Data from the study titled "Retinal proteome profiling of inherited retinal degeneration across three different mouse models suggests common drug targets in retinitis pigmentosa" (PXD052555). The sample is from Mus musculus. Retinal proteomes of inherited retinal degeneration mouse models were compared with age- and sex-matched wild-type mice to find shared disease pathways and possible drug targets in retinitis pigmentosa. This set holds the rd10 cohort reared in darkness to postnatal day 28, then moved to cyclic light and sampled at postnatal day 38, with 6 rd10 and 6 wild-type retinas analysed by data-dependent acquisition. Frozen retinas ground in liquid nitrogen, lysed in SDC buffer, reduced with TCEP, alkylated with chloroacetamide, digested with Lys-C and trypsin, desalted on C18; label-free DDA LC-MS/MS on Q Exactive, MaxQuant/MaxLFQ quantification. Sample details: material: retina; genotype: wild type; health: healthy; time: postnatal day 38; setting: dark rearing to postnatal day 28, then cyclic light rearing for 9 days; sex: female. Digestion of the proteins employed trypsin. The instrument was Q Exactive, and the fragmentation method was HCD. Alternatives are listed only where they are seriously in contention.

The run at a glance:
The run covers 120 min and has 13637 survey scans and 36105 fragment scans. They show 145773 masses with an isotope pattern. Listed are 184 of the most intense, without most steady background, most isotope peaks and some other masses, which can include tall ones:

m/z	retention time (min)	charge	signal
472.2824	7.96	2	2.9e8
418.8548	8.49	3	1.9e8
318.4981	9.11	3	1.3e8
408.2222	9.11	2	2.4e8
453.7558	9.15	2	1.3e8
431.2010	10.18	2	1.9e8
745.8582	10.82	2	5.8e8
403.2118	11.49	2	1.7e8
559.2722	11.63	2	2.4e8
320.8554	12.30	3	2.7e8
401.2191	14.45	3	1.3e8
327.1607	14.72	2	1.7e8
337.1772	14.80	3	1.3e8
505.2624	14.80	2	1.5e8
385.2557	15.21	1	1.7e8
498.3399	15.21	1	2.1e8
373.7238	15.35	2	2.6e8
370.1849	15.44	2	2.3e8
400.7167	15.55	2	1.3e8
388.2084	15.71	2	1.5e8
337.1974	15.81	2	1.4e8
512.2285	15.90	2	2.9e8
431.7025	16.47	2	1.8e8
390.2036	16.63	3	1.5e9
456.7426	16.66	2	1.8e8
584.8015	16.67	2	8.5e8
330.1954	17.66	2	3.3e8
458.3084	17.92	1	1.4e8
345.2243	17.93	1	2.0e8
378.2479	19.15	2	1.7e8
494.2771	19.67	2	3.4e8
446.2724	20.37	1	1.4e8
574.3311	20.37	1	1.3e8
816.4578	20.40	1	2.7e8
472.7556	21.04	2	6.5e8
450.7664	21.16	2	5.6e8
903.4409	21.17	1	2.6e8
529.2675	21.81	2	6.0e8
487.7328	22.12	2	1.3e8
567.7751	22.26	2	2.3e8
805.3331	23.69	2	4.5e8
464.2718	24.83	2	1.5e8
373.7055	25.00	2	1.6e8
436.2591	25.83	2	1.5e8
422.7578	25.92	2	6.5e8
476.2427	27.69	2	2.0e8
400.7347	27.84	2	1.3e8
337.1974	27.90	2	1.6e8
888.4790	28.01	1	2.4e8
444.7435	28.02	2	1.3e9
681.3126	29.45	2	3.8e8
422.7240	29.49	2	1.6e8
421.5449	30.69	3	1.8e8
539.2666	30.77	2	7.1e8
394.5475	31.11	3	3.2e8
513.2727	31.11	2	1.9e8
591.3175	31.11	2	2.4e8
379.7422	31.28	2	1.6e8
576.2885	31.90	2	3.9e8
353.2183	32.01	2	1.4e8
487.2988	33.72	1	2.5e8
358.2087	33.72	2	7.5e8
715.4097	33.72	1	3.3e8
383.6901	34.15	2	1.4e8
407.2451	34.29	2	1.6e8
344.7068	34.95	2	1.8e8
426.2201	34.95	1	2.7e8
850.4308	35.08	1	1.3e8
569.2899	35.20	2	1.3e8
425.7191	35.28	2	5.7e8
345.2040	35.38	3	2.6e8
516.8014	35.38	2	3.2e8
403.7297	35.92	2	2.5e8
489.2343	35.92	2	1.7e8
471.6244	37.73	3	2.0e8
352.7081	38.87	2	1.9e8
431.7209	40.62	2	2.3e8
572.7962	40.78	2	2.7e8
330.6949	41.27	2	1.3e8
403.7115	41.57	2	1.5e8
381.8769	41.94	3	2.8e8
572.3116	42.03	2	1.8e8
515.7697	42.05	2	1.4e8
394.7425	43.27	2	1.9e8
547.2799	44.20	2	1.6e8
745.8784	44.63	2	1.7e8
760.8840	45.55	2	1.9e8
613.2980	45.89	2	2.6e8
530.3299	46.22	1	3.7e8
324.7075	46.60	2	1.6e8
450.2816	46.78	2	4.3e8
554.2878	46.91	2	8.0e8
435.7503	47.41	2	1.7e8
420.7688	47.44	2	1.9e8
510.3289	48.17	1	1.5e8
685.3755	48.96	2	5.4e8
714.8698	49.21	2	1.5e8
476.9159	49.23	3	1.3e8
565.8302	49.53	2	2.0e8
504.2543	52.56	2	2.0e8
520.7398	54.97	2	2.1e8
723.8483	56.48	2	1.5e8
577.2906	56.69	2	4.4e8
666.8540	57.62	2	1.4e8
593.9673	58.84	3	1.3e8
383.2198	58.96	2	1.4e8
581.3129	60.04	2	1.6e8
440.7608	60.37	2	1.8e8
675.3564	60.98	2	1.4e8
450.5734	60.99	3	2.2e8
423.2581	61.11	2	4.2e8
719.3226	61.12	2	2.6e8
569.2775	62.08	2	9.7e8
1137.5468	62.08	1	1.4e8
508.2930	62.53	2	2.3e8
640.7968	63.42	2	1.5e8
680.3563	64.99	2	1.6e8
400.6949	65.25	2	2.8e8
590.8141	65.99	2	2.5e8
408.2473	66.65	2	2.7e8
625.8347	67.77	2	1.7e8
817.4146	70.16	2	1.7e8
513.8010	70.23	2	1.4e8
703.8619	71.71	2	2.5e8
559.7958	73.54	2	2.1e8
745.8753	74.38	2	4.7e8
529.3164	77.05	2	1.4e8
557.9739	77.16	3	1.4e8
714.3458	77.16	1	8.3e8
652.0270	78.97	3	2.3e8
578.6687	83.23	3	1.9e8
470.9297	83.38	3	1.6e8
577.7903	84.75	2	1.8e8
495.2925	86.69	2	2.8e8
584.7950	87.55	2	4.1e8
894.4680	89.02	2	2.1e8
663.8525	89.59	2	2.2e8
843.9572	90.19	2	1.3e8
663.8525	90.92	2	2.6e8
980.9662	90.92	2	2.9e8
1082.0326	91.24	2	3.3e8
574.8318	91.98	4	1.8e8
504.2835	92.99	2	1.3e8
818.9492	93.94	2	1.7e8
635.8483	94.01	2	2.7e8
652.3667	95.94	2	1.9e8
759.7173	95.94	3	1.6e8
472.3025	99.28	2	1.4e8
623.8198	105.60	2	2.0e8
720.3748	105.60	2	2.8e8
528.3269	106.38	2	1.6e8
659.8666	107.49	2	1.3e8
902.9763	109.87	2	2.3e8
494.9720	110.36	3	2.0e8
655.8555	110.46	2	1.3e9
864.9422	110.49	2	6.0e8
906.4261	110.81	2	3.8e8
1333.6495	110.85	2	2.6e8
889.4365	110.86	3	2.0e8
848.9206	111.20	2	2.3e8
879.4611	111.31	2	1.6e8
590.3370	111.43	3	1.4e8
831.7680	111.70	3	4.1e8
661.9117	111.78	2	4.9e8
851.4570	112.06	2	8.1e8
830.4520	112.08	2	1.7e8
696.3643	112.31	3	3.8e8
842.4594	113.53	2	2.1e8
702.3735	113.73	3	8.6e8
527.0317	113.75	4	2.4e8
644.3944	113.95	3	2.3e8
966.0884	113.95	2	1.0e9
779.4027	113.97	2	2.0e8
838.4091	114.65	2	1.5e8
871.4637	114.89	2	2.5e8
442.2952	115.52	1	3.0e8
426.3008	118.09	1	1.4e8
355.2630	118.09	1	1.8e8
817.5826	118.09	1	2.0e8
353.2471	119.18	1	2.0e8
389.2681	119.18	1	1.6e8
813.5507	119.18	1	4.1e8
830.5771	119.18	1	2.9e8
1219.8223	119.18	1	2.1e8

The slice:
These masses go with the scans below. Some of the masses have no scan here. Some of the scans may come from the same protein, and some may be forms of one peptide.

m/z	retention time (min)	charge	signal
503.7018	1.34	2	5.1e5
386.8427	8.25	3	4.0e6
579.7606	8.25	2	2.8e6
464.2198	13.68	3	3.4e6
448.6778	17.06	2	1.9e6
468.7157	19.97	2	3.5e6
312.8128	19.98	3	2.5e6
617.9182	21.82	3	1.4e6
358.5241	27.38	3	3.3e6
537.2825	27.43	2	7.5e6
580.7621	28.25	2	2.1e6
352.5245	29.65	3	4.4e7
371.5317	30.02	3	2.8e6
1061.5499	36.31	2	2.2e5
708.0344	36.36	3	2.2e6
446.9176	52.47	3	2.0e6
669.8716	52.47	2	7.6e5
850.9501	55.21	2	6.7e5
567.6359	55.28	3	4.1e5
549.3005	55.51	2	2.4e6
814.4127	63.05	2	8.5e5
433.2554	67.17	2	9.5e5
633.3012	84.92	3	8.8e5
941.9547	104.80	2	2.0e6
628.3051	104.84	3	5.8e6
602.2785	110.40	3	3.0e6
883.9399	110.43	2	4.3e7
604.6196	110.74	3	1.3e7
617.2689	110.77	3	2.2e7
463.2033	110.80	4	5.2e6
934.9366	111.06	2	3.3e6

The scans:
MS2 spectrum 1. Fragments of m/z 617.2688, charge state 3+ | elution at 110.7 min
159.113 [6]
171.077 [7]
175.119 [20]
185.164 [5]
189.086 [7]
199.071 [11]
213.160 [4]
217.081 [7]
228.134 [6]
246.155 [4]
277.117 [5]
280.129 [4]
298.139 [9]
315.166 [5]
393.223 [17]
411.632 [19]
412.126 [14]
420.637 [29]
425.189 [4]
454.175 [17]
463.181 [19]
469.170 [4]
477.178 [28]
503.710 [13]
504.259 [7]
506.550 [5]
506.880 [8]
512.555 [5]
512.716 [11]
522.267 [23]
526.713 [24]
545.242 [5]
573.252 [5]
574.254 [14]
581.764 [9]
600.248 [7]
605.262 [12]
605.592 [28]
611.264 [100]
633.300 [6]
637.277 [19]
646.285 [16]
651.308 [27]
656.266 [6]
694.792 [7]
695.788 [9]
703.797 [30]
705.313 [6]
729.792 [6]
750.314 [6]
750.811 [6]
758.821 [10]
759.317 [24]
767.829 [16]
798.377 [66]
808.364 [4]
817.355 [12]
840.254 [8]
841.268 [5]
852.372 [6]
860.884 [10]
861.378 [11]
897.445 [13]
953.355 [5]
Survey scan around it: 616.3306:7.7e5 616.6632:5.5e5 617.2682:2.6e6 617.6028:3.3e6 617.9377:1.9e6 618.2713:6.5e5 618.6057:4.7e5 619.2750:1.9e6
Best candidate: no peptide assigned

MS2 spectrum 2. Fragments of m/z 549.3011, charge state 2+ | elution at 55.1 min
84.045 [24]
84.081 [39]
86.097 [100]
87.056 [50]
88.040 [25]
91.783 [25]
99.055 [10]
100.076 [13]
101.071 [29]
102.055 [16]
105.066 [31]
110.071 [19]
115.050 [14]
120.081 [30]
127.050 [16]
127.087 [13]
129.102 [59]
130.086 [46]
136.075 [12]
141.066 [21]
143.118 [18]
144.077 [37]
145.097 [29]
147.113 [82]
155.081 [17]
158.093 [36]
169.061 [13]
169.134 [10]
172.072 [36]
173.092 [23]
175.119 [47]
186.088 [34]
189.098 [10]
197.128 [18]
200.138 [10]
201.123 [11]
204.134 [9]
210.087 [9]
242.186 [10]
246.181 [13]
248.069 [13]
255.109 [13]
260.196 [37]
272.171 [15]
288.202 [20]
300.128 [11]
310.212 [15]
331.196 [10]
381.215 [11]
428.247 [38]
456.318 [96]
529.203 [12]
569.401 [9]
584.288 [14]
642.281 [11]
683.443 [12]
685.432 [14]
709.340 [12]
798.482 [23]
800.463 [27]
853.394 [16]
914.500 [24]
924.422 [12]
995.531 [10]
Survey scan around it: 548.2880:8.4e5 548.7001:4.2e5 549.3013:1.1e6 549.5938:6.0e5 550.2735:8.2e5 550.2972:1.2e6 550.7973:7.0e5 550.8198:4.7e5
Best candidate: [Carbamidomethyl]-GGQDNIPVLK
Certainty: probable, 85%
Peak assignments: y_1 147.11, y_2 260.20, y_4 456.32, y_5 569.40, y_6 683.44, y_7 798.48, b_1 115.05, b_2 172.07, b_3 300.13, b_5 529.20, b_6 642.28, y_1-H2O 129.10, y_1-NH3 130.09, y_2-H2O 242.19, a_1 87.06, a_2 144.08, int IPV 310.21, imm(Q-NH3) 84.05, imm(K-NH3) 84.08, imm(L/I) 86.10, imm(D) 88.04, imm(Q) 101.07

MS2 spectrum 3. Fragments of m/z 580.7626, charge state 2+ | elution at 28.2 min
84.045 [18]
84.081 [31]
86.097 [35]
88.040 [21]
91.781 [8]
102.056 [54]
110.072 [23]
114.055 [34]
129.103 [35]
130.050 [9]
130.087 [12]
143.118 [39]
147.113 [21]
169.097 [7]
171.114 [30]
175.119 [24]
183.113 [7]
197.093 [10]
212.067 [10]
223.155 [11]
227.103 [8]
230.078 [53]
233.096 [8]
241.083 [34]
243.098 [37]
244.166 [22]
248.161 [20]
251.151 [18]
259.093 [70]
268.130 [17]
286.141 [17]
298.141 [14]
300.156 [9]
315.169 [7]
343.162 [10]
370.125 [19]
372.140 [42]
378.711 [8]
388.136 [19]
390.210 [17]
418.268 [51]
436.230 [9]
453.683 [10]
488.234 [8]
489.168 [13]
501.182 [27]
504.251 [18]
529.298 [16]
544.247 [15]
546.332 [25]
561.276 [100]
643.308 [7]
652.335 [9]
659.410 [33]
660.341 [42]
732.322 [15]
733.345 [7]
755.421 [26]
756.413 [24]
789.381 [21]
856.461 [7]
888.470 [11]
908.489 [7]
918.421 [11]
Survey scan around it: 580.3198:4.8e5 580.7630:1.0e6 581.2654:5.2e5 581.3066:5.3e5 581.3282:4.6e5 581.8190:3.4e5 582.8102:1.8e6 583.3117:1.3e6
Best candidate: [Acetyl]-AEEEVGNSQR
Certainty: confident, 99%
Peak assignments: y_1 175.12, y_3 390.21, y_4 504.25, y_5 561.28, y_6 660.34, y_7 789.38, y_8 918.42, b_1 114.06, b_2 243.10, b_3 372.14, b_4 501.18, y_5-NH3 544.25, y_6-NH3 643.31, int EVG-H2O 268.13, int EVG 286.14, int EEE-H2O 370.13, int EEE 388.14, imm(E-H2O) 84.05, imm(E) 102.06

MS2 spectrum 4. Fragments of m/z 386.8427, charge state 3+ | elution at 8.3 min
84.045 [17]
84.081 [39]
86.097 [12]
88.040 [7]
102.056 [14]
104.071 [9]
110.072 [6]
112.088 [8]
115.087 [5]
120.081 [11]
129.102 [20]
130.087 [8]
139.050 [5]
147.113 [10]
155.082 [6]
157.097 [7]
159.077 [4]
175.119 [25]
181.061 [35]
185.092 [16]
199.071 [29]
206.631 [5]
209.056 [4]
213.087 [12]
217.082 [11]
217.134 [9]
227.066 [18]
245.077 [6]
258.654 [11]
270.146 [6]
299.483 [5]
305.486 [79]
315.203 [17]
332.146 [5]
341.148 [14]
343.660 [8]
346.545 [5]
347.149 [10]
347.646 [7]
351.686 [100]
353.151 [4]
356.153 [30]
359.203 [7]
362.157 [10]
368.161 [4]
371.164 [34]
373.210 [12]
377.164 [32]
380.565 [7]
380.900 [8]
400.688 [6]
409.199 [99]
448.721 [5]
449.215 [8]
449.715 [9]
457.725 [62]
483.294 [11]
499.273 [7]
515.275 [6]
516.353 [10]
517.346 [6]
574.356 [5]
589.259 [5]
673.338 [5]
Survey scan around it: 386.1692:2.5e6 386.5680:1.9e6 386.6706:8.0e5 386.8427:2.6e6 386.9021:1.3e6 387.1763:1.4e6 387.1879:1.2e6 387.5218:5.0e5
Best candidate: EDPDGENARR
Certainty: confident, 99%
Peak assignments: y_1 175.12, y_4 2+ 258.65, y_6 2+ 351.69, y_7 2+ 409.20, y_8 2+ 457.73, y_8 3+ 305.49, b_2 245.08, y_4-NH3 499.27, y_7-NH3 2+ 400.69, y_8-H2O 2+ 448.72, y_8-NH3 2+ 449.22, b_2-H2O 227.07, a_1 102.06, a_2 217.08, imm(E-H2O) 84.05, imm(D) 88.04, imm(R-NH3) 112.09, y_8-NH3 2+ 13C 449.72

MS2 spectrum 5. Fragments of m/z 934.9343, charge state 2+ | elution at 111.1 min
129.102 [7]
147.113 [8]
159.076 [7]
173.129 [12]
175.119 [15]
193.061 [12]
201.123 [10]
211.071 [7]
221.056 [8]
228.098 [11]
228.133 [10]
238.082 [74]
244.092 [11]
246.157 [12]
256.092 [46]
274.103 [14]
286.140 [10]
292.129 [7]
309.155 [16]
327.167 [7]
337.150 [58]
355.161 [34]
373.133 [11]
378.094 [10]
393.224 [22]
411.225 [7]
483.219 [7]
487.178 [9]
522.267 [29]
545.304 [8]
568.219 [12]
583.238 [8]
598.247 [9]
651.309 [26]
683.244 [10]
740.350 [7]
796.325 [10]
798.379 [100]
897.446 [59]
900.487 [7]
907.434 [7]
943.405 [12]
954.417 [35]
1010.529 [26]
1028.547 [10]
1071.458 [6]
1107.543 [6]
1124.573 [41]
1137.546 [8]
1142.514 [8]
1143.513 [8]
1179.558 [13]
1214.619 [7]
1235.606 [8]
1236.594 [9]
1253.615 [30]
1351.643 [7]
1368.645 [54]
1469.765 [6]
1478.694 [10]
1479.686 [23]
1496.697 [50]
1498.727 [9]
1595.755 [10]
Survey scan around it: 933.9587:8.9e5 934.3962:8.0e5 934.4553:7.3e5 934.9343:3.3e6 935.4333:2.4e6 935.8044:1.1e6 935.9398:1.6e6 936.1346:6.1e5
Best candidate: [Carbamidomethyl]-ESVQDENLVFEEFAR
Certainty: possible, 50%
Lower-ranked matches: E[Carbamidomethyl]SVQDENLVFEEFAR (unlikely, 15%)
Peak assignments, taking the likeliest candidate: y_1 175.12, y_2 246.16, y_3 393.22, y_4 522.27, y_5 651.31, y_6 798.38, y_7 897.45, y_8 1010.53, y_9 1124.57, y_10 1253.62, y_11 1368.65, y_12 1496.70, y_13 1595.76, b_2 274.10, y_9-NH3 1107.54, y_10-H2O 1235.61, y_10-NH3 1236.59, y_12-H2O 1478.69, y_12-NH3 1479.69, b_2-H2O 256.09, b_3-H2O 355.16, b_4-H2O 483.22, b_5-H2O 598.25, b_8-H2O 954.42, a_1 159.08, int VQ 228.13, int QD 244.09, int QDE 373.13, int QDEN 487.18

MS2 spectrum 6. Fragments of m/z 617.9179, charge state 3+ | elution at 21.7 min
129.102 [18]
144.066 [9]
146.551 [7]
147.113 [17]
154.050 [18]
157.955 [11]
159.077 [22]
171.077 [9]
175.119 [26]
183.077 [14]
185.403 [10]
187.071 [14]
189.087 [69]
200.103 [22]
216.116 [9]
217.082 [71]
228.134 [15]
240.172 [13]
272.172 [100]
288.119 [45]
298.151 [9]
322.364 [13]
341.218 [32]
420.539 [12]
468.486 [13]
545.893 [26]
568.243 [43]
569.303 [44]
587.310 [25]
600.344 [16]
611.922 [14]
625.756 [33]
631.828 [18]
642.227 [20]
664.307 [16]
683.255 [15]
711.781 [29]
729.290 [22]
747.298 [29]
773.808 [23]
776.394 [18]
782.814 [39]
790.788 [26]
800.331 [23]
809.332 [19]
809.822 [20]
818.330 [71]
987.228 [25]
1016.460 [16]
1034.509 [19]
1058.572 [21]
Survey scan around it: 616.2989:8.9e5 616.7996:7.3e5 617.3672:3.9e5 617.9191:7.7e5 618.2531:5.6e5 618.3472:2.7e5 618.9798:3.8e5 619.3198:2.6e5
Best candidate: SEAAAGDDGSQQQPAEPR with a calcium ion in place of two protons (+37.947 Da); the site is not settled
Certainty: possible, 40%
Peak assignments: y_1 175.12, y_2 272.17, y_5 569.30, y_11 2+ 625.76, y_13 2+ 711.78, y_14 2+ 747.30, y_15 2+ 782.81, y_16 2+ 818.33, y_16 3+ 545.89, b_2 217.08, b_3 288.12, y_15-H2O 2+ 773.81, y_16-H2O 2+ 809.33, y_16-NH3 2+ 809.82, a_2 189.09, int AAG 200.10

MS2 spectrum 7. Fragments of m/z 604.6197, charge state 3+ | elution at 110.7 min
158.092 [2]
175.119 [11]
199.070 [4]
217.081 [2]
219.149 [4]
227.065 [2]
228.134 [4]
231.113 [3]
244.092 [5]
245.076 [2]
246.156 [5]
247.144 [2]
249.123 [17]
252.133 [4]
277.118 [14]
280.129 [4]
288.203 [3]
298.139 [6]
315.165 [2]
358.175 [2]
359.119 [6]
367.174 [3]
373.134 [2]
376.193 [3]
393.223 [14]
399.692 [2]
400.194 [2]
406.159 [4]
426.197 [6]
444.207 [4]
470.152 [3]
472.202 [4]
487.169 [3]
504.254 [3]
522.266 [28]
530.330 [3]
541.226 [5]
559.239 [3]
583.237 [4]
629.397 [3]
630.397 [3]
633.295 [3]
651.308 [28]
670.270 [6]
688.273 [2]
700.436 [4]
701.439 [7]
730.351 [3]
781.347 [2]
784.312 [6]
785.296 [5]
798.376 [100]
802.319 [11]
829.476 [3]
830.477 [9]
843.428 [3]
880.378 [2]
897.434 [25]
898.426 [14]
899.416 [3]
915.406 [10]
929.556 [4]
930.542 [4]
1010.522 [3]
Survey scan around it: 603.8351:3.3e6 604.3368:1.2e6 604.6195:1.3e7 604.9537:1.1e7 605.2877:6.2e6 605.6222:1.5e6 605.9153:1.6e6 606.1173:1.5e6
Best candidate: ESVQDENLVFEEFAR
Certainty: confident, 99%
Peak assignments: y_1 175.12, y_2 246.16, y_3 393.22, y_4 522.27, y_5 651.31, y_6 798.38, y_6 2+ 399.69, y_8 1010.52, b_2 217.08, b_4 444.21, b_5 559.24, b_6 688.27, b_7 802.32, b_8 915.41, y_1-NH3 158.09, y_3-NH3 376.19, y_4-H2O 504.25, y_5-H2O 633.30, y_6-NH3 781.35, b_2-H2O 199.07, b_3-H2O 298.14, b_4-H2O 426.20, b_5-H2O 541.23, b_6-H2O 670.27, b_7-H2O 784.31, b_7-NH3 785.30, int VF-CO 219.15, int DE-H2O 227.07, int VQ 228.13, int QD 244.09, int DE 245.08, int VF 247.14, int FE-CO 249.12, int FE 277.12, int SVQ 315.17, int DEN 359.12, int QDE 373.13, int FEE 406.16, int VQDE 472.20, y_6 2+ 13C 400.19

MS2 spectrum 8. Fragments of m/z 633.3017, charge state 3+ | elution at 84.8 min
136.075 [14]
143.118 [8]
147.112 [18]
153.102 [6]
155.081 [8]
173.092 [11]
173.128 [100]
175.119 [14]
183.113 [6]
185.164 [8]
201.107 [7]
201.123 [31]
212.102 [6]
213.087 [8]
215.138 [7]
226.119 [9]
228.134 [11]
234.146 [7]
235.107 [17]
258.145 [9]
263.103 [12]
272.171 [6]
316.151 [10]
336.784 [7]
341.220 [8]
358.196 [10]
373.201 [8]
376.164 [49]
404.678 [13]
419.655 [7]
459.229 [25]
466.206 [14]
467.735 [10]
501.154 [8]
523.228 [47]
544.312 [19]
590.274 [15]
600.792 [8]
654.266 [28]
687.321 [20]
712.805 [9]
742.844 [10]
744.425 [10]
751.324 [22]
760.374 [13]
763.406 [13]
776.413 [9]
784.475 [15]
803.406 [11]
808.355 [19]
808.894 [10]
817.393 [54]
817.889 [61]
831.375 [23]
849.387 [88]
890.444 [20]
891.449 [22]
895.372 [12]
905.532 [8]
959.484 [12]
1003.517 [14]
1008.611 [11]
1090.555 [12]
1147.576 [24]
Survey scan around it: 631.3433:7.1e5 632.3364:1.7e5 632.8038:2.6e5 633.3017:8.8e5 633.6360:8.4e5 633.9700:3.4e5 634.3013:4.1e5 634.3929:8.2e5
Best candidate: SIDVDRGFLSGPMGSGM[Oxidation]R
Certainty: confident, 99%
Peak assignments: y_1 175.12, y_4 466.21, y_5 523.23, y_6 654.27, y_7 751.32, y_7 2+ 376.16, y_8 808.36, y_8 2+ 404.68, y_9 895.37, y_16 2+ 849.39, b_2 201.12, b_3 316.15, b_8 890.44, b_9 1003.52, b_10 1090.56, b_11 1147.58, b_15 2+ 760.37, y_5-CH4SO 459.23, y_6-CH4SO 590.27, y_7-CH4SO 687.32, y_9-CH4SO 831.38, y_16-CH4SO 2+ 817.39, b_2-H2O 183.11, a_2 173.13, int GP 155.08, int LSG 258.15, y_16-CH4SO 2+ 13C 817.89

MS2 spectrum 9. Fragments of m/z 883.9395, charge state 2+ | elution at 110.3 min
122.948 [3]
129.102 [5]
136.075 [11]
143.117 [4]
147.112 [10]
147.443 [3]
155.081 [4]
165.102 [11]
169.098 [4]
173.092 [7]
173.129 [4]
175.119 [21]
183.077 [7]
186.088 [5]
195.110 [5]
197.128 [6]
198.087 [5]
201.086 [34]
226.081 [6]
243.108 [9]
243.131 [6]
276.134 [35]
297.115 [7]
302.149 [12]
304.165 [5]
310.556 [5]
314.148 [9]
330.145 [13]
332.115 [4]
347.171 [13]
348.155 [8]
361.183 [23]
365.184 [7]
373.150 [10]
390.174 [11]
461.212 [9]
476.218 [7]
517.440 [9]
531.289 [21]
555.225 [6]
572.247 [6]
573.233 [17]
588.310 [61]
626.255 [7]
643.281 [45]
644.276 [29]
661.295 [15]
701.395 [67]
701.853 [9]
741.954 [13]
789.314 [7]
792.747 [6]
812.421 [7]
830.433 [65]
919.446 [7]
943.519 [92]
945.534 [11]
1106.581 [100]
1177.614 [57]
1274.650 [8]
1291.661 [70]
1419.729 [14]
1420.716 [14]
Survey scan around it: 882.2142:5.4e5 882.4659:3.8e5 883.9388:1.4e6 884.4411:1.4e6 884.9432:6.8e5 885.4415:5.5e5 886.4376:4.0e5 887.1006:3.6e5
Best candidate: EAFQNAYLELGGLGER
Certainty: confident, 99%
Peak assignments: y_1 175.12, y_2 304.17, y_3 361.18, y_5 531.29, y_6 588.31, y_7 701.40, y_8 830.43, y_9 943.52, y_10 1106.58, y_11 1177.61, y_12 1291.66, y_13 1419.73, b_2 201.09, b_3 348.16, b_4 476.22, b_6 661.30, y_8-H2O 812.42, y_12-NH3 1274.65, y_13-NH3 2+ 701.85, b_2-H2O 183.08, b_3-H2O 330.15, b_5-H2O 572.25, b_5-NH3 573.23, b_6-H2O 643.28, a_2 173.09, int NA 186.09, int QN 243.11, int FQ 276.13, int QNA 314.15, int AFQ 347.17, int FQN 390.17, int AFQN 461.21, imm(Y) 136.08

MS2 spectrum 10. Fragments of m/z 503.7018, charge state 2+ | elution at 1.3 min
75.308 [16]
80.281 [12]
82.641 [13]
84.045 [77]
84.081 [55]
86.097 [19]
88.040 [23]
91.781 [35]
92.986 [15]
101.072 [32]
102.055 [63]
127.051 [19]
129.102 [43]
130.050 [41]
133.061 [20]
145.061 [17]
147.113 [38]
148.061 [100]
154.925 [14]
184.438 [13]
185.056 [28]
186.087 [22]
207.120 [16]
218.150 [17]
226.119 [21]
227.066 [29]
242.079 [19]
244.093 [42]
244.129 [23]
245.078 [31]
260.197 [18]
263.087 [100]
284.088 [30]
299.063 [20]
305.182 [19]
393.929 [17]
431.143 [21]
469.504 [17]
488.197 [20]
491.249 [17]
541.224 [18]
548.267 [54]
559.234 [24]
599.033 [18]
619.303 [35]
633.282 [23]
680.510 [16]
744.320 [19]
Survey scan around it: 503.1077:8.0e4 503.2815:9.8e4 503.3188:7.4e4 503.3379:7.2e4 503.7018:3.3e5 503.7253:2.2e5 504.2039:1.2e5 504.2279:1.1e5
Best candidate: KDEDAGQDE
Certainty: confident, 99%
Peak assignments: y_1 148.06, y_2 263.09, b_2 244.13, b_4 488.20, b_5 559.23, b_7 744.32, y_1-H2O 130.05, y_2-H2O 245.08, y_4-NH3 431.14, b_2-H2O 226.12, b_5-H2O 541.22, int DAG 244.09, imm(E-H2O) 84.05, imm(K-NH3) 84.08, imm(D) 88.04, imm(Q) 101.07, imm(E) 102.06

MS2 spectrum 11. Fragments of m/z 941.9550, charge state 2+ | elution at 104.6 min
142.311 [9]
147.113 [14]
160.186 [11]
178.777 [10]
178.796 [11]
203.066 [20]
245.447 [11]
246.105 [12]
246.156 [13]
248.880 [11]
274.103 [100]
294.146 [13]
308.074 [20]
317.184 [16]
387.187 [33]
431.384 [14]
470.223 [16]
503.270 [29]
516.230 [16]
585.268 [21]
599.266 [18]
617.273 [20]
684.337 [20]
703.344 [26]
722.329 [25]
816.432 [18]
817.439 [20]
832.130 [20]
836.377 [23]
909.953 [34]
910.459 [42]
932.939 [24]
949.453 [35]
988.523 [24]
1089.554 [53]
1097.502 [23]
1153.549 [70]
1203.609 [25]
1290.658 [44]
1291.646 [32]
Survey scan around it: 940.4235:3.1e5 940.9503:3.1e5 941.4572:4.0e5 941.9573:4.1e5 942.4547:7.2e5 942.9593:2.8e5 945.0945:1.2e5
Best candidate: SDALETLGFLNHYQM[Oxidation]K
Certainty: confident, 99%
Peak assignments: y_1 147.11, y_2 294.15, y_4 585.27, y_5 722.33, y_6 836.38, y_7 949.45, y_9 1153.55, y_11 2+ 684.34, b_2 203.07, b_3 274.10, b_4 387.19, b_5 516.23, b_6 617.27, y_9-CH4SO 1089.55, b_6-H2O 599.27, a_3 246.11, precursor-CH4SO 2+ 909.95, precursor-H2O 2+ 932.94, precursor-CH4SO 2+ 13C 910.46
Probable second peptide in the scan: AVC[Carbamidomethyl]M[Oxidation]LSNTTAIAEAWAR (2+, m/z 940.96): y_2 246.16, y_4 503.27, y_7 816.43, y_9 988.52, y_11 1203.61

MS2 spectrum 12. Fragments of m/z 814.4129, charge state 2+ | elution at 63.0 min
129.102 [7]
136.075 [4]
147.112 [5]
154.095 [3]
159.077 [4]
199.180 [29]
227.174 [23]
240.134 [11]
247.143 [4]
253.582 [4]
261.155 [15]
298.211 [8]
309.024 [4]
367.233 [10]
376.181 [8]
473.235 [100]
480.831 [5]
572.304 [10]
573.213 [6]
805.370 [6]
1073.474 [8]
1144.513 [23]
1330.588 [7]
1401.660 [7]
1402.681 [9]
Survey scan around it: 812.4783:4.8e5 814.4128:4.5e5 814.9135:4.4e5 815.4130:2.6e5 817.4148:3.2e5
Best candidate: LIASVADDEAAVPN[Deamidated]NK
Certainty: probable, 95%
Peak assignments: y_1 147.11, y_2 261.16, y_3 376.18, y_4 473.24, y_5 572.30, y_10 1073.47, y_11 1144.51, y_14 1401.66, b_2 227.17, b_3 298.21, y_1-H2O 129.10, b_4-H2O 367.23, a_2 199.18, int AS 159.08

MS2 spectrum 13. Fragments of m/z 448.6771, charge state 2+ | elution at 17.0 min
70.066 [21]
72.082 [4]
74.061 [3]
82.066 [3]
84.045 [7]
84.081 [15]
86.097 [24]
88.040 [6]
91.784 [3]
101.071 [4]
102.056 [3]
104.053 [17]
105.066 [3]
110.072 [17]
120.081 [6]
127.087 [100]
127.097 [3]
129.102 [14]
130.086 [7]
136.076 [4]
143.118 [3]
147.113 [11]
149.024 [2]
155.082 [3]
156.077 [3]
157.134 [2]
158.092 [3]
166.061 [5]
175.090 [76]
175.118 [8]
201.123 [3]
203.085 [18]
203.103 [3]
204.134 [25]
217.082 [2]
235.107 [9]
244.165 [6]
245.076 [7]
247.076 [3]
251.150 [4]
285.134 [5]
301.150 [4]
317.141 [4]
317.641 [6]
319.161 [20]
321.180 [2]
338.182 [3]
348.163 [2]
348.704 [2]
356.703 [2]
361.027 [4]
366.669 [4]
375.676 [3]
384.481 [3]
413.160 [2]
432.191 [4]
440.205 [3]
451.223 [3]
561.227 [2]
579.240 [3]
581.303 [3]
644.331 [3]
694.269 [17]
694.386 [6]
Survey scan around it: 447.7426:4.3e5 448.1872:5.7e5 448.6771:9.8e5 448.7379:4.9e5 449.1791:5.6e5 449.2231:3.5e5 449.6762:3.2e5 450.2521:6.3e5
Best candidate: no confident match

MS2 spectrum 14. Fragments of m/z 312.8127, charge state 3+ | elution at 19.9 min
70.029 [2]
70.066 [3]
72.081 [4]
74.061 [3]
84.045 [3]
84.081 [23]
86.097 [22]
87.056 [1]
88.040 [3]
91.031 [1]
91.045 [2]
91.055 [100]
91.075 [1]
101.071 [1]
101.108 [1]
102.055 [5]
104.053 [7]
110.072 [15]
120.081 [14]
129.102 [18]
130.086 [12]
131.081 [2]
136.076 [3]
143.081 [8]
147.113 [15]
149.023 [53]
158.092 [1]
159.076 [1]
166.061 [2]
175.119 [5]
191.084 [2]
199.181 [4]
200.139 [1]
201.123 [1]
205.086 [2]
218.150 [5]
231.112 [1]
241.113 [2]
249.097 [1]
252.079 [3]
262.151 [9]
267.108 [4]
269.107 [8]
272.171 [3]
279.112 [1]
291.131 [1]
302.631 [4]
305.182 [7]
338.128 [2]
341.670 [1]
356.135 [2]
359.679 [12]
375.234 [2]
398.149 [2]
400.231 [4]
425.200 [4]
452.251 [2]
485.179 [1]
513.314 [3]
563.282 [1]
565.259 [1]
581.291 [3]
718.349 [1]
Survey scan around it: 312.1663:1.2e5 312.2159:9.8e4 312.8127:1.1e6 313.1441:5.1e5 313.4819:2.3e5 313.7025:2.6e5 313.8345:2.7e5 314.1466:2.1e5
Best candidate: SMHEFSAK
Certainty: confident, 99%
Peak assignments: y_1 147.11, y_1 2+ 74.06, y_2 218.15, y_3 305.18, y_4 452.25, y_5 581.29, y_6 718.35, y_6 2+ 359.68, y_7 2+ 425.20, b_3 356.14, b_4 485.18, y_1-H2O 129.10, y_1-NH3 130.09, y_2-H2O 200.14, y_2-NH3 201.12, y_5-H2O 563.28, b_3-H2O 338.13, a_2 191.08, int MHE 398.15, imm(E-H2O) 84.05, imm(K-NH3) 84.08, imm(K) 101.11, imm(E) 102.06, imm(M) 104.05, imm(H) 110.07, imm(F) 120.08

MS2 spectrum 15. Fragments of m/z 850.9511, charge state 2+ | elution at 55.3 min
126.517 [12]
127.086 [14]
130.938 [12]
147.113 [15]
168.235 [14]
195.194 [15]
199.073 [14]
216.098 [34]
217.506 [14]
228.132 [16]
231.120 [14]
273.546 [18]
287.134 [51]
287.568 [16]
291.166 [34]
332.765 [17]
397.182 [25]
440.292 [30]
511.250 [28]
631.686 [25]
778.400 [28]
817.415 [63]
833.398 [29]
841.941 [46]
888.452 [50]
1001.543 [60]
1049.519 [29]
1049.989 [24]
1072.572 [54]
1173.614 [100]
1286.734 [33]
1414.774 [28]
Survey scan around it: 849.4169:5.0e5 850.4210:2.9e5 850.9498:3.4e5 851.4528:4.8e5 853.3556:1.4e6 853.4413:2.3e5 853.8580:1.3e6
Best candidate: QSAQLTALAAQQQASGK
Certainty: confident, 99%
Peak assignments: y_1 147.11, y_3 291.17, y_8 817.42, y_9 888.45, y_10 1001.54, y_11 1072.57, y_12 1173.61, y_14 1414.77, b_2 216.10, b_3 287.13, y_16-NH3 2+ 778.40, b_2-NH3 199.07, b_4-H2O 397.18, b_5-NH3 511.25, precursor-H2O 2+ 841.94

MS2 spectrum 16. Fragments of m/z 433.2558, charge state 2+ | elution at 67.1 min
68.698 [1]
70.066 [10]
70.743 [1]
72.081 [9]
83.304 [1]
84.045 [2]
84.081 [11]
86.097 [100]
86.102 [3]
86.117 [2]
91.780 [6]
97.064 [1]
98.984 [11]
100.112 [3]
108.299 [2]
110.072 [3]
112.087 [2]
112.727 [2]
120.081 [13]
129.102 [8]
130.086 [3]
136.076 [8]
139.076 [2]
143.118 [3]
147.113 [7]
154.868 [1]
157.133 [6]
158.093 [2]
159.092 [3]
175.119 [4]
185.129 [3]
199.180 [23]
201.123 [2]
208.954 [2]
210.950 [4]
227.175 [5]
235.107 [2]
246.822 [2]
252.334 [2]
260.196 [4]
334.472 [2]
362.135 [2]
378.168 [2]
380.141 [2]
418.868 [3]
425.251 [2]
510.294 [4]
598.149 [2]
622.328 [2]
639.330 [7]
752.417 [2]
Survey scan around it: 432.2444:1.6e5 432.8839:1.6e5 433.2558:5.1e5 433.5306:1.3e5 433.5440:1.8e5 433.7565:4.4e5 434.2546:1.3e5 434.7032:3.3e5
Best candidate: LLESYLK
Certainty: confident, 98%
Peak assignments: y_1 147.11, y_2 260.20, y_4 510.29, y_5 639.33, y_6 752.42, b_2 227.18, y_1-H2O 129.10, y_1-NH3 130.09, a_2 199.18, imm(E-H2O) 84.05, imm(K-NH3) 84.08, imm(L/I) 86.10, imm(Y) 136.08

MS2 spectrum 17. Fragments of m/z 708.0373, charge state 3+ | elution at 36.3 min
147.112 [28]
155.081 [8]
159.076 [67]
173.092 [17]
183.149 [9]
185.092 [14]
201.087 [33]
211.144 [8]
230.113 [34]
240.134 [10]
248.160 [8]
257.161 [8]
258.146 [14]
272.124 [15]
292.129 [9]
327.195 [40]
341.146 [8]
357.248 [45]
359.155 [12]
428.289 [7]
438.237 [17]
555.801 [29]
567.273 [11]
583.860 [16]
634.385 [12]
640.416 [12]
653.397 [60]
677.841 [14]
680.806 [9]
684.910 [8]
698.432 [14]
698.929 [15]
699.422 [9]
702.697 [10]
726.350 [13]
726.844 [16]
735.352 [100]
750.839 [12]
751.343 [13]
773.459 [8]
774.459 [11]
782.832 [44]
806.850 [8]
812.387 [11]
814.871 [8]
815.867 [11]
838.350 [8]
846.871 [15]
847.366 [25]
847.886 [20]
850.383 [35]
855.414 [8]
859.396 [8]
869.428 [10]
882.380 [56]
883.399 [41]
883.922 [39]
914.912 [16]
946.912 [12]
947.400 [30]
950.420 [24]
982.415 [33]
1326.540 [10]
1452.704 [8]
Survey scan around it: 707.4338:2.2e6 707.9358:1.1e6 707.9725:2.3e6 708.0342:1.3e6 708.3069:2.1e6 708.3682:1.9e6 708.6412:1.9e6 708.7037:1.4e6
Best candidate: RRKPDQTLDEDDPGAAPLK
Certainty: probable, 90%
Peak assignments: y_1 147.11, y_3 357.25, y_4 428.29, b_5 2+ 327.20, b_9 2+ 555.80, b_11 2+ 677.84, b_12 2+ 735.35, b_14 2+ 812.39, b_12-H2O 2+ 726.35, b_12-NH3 2+ 726.84, int AAP 240.13, int PDQ 341.15
Probable second peptide in the scan: SAAEAQGM[Oxidation]SREEYEEYQK (3+, m/z 707.97): b_2 159.08, b_3 230.11, b_4 359.16, y_3 438.24, y_4 567.27

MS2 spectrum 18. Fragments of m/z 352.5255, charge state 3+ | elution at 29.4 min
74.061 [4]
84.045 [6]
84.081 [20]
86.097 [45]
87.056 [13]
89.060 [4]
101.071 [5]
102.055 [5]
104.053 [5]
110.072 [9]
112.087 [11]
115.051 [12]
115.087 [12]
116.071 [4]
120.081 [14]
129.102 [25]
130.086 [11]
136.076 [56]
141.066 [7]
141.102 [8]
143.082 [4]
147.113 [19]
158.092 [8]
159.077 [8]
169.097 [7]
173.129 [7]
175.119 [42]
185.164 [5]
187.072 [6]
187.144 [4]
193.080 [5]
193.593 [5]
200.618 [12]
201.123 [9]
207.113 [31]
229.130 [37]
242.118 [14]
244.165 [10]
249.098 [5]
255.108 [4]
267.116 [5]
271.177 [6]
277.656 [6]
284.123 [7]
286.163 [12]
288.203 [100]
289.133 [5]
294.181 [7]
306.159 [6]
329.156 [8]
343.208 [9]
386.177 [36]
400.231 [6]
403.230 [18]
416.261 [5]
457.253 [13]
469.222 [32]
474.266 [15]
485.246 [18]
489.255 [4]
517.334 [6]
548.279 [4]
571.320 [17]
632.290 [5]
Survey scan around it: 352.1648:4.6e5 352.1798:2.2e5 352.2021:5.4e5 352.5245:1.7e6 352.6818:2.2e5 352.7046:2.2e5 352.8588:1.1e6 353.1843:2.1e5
Best candidate: GGDRVPADLR
Certainty: likely, 80%
Lower-ranked matches: GGDRVPADIR (unlikely, 15%)
Peak assignments, taking the likeliest candidate: y_1 175.12, y_2 288.20, y_3 403.23, y_4 474.27, y_5 571.32, y_5 2+ 286.16, b_2 115.05, b_4 386.18, b_4 2+ 193.59, b_5 485.25, y_1-NH3 158.09, y_2-NH3 271.18, a_2 87.06, a_5 457.25, int PAD 284.12, int GDR 329.16, imm(L/I) 86.10, imm(R-NH3) 112.09

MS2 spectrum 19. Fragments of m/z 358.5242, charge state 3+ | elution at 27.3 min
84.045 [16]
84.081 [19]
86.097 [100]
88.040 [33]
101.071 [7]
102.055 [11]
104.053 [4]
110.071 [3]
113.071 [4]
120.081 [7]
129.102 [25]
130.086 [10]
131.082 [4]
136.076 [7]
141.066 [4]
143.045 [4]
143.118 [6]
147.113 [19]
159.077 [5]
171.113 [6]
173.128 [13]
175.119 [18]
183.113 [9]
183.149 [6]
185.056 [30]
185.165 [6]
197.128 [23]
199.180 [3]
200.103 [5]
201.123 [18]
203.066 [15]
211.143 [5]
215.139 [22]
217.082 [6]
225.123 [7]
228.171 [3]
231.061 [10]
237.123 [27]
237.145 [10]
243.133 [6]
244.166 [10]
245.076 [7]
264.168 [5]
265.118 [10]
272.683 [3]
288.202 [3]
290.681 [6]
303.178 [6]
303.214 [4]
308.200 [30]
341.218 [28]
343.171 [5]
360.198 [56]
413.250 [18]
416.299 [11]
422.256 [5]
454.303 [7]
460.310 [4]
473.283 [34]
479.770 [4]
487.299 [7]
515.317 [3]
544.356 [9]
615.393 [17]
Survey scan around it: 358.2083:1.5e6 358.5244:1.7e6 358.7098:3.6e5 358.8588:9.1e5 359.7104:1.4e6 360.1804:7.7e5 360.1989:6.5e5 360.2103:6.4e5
Best candidate: DDEVAQLRK
Certainty: confident, 99%
Peak assignments: y_1 147.11, y_2 303.21, y_3 416.30, y_4 544.36, y_4 2+ 272.68, y_5 615.39, y_5 2+ 308.20, y_7 2+ 422.26, y_8 2+ 479.77, b_2 231.06, y_1-H2O 129.10, y_1-NH3 130.09, y_4-NH3 2+ 264.17, y_7-H2O 2+ 413.25, a_1 88.04, a_2 203.07, imm(E-H2O) 84.05, imm(K-NH3) 84.08, imm(L/I) 86.10, imm(Q) 101.07, imm(E) 102.06

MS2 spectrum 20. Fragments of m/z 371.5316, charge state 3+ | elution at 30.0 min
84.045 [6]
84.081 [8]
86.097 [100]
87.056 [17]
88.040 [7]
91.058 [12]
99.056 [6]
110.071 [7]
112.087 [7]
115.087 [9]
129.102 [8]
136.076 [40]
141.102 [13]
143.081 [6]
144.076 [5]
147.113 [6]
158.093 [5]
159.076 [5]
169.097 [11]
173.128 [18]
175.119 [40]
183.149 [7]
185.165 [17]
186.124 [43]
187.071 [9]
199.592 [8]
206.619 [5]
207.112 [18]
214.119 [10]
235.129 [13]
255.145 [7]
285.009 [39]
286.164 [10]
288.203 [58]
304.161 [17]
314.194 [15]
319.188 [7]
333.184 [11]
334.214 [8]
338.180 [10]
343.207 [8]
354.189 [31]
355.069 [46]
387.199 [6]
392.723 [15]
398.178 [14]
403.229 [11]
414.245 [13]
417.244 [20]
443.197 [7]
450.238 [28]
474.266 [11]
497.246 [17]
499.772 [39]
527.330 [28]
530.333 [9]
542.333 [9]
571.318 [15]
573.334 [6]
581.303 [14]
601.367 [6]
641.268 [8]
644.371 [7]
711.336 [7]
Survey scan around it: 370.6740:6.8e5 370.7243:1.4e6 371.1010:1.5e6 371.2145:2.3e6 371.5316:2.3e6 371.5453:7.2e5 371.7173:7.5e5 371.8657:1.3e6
Best candidate: [Carbamidomethyl]-GGDRVPADLR
Certainty: possible, 55%
Lower-ranked matches: [Carbamidomethyl]-GGDRVPADIR (unlikely, 5%); GGD[Carbamidomethyl]RVPADLR (unlikely, 5%)
Peak assignments, taking the likeliest candidate: y_1 175.12, y_2 288.20, y_3 403.23, y_4 474.27, y_5 571.32, y_5 2+ 286.16, y_9 2+ 499.77, b_4 443.20, y_1-NH3 158.09, a_1 87.06, a_2 144.08, imm(L/I) 86.10, imm(D) 88.04, imm(R-NH3) 112.09

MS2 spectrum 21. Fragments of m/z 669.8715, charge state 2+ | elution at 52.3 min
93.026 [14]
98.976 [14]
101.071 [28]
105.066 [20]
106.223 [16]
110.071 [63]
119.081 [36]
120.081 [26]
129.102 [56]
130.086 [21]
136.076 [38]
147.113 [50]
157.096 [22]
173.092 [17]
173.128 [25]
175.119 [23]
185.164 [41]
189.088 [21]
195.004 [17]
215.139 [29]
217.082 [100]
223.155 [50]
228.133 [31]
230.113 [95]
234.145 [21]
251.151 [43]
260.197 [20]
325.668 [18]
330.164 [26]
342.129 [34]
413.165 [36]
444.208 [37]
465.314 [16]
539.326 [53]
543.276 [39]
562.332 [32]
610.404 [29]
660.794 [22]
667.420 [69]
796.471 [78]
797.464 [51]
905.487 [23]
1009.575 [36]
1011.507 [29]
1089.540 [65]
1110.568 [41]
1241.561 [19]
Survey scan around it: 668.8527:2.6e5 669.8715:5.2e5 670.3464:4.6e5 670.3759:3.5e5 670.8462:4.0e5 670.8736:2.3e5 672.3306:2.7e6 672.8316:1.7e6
Best candidate: SEINVEGPPRIK
Certainty: confident, 99%
Peak assignments: y_1 147.11, y_2 260.20, y_5 610.40, y_6 667.42, y_7 796.47, y_9 1009.58, b_2 217.08, b_3 330.16, b_4 444.21, b_5 543.28, y_1-H2O 129.10, y_1-NH3 130.09, a_2 189.09

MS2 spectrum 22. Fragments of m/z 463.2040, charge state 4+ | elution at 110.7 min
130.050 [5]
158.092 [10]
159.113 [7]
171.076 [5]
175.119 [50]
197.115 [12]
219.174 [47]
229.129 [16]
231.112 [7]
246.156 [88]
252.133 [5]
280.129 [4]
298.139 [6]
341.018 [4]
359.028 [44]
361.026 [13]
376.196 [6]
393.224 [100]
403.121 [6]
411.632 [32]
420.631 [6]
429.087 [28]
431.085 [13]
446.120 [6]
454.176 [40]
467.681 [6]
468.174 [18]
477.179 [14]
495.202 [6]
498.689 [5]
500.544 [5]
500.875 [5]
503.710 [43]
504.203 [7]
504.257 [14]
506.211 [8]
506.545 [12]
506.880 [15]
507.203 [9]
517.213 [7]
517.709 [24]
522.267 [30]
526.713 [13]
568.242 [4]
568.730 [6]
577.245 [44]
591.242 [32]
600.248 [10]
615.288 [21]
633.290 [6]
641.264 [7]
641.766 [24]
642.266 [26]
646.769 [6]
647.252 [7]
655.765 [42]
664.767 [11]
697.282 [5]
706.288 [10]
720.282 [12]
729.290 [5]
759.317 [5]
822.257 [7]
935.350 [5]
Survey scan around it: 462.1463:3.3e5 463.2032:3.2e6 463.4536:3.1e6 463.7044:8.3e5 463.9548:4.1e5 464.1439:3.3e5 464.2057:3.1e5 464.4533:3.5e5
Best candidate: ESVQDENLVFEEFAR and a calcium ion in place of two protons (+37.947 Da), position not fixed by the fragments
Certainty: possible, 40%
Peak assignments: y_1 175.12, y_2 246.16, y_3 393.22, y_3 2+ 197.12, y_4 522.27, y_1-NH3 158.09, y_2-NH3 229.13, y_3-NH3 376.20, y_4-H2O 504.26, y_12-NH3 2+ 759.32, b_3-H2O 298.14, b_7-H2O 822.26

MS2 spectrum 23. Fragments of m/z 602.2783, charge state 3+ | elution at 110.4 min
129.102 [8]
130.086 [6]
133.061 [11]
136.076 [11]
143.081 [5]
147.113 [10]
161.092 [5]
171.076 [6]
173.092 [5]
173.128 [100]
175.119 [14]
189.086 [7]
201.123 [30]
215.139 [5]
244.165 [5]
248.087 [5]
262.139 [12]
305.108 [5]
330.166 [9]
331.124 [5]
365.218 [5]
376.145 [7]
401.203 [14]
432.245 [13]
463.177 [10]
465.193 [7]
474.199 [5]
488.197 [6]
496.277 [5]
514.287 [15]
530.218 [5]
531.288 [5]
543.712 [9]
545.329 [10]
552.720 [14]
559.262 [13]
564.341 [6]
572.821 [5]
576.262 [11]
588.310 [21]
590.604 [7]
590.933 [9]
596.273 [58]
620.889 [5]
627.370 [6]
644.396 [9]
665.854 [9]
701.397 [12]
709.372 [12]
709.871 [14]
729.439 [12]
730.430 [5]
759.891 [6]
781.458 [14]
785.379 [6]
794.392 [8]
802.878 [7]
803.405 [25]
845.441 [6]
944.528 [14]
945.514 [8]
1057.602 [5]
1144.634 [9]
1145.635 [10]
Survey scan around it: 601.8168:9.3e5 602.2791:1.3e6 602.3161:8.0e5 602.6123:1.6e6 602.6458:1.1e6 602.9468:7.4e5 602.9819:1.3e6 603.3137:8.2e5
Best candidate: EAFQNAYLELGGLGER, carrying a calcium ion in place of two protons (+37.947 Da) at an undetermined site
Certainty: possible, 40%
Peak assignments: y_1 175.12, y_5 531.29, y_6 588.31, y_7 701.40, y_14 2+ 802.88, y_15 3+ 559.26, a_2 173.09, precursor-H2O 3+ 596.27, imm(Y) 136.08

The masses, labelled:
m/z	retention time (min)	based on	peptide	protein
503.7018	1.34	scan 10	KDEDAGQDE	Sag
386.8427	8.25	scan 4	EDPDGENARR	Myef2
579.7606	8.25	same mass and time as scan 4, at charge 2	EDPDGENARR	Myef2
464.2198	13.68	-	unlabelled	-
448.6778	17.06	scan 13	unlabelled	-
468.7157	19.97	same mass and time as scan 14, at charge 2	SMHEFSAK	Gpx4
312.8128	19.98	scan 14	SMHEFSAK	Gpx4
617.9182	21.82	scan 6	SEAAAGDDGSQQQPAEPR and a calcium ion in place of two protons (+37.947 Da), position not fixed by the fragments (only a guess)	Myef2, if the peptide is right
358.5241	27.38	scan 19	DDEVAQLRK	Ldhb
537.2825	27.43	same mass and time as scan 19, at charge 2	DDEVAQLRK	Ldhb
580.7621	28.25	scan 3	[Acetyl]-AEEEVGNSQR	Impact
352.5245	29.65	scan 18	GGDRVPADLR (I or L uncertain)	Atp1a3 (or a close relative)
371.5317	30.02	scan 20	[Carbamidomethyl]-GGDRVPADLR (uncertain)	Atp1a3 (or a close relative), if the peptide is right
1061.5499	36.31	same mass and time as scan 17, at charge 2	RRKPDQTLDEDDPGAAPLK	Bsg
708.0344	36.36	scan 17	RRKPDQTLDEDDPGAAPLK	Bsg
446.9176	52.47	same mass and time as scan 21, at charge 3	SEINVEGPPRIK	Bsg
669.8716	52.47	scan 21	SEINVEGPPRIK	Bsg
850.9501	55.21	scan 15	QSAQLTALAAQQQASGK	Syap1
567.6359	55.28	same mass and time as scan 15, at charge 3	QSAQLTALAAQQQASGK	Syap1
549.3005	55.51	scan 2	[Carbamidomethyl]-GGQDNIPVLK	Atp1a3
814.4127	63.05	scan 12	LIASVADDEAAVPN[Deamidated]NK	Ldhb
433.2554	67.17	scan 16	LLESYLK	Cfap36
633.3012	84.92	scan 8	SIDVDRGFLSGPMGSGM[Oxidation]R	Myef2
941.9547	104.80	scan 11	SDALETLGFLNHYQM[Oxidation]K	Hnrnpl
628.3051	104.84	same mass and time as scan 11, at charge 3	SDALETLGFLNHYQM[Oxidation]K	Hnrnpl
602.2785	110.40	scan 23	EAFQNAYLELGGLGER and a calcium ion in place of two protons (+37.947 Da), position not fixed by the fragments (only a guess)	Atp1a3, if the peptide is right
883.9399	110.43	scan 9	EAFQNAYLELGGLGER	Atp1a3
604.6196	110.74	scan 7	ESVQDENLVFEEFAR	Sag
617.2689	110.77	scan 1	unlabelled	-
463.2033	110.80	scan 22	ESVQDENLVFEEFAR with a calcium ion in place of two protons (+37.947 Da) (unlocalised) (only a guess)	Sag, if the peptide is right
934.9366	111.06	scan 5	[Carbamidomethyl]-ESVQDENLVFEEFAR (only a guess)	Sag, if the peptide is right

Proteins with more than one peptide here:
- Scans 2, 9 and 18: 3 peptides of Sodium/potassium-transporting ATPase subunit alpha-3 (Atp1a3, Q6PIC6). These scans cover residues 185-194, 425-434 and 526-541 of its 1013 residues. 1 of the peptides could also come from a close relative. Scans 20 and 23 may belong here too.
- Scans 4 and 8: 2 peptides of Myelin expression factor 2 (Myef2, Q8C854). These scans cover residues 166-175 and 489-506 of its 591 residues. Scan 6 may belong here too.
- Scans 7 and 10: 2 peptides of S-arrestin (Sag, P20443). These scans cover residues 367-381 and 395-403 of its 403 residues. Scans 5 and 22 may belong here too.
- Scans 12 and 19: 2 peptides of L-lactate dehydrogenase B chain (Ldhb, P16125). These scans cover residues 8-23 and 311-319 of its 334 residues.
- Scans 17 and 21: 2 peptides of Basigin (Bsg, P18572). These scans cover residues 213-224 and 352-370 of its 389 residues.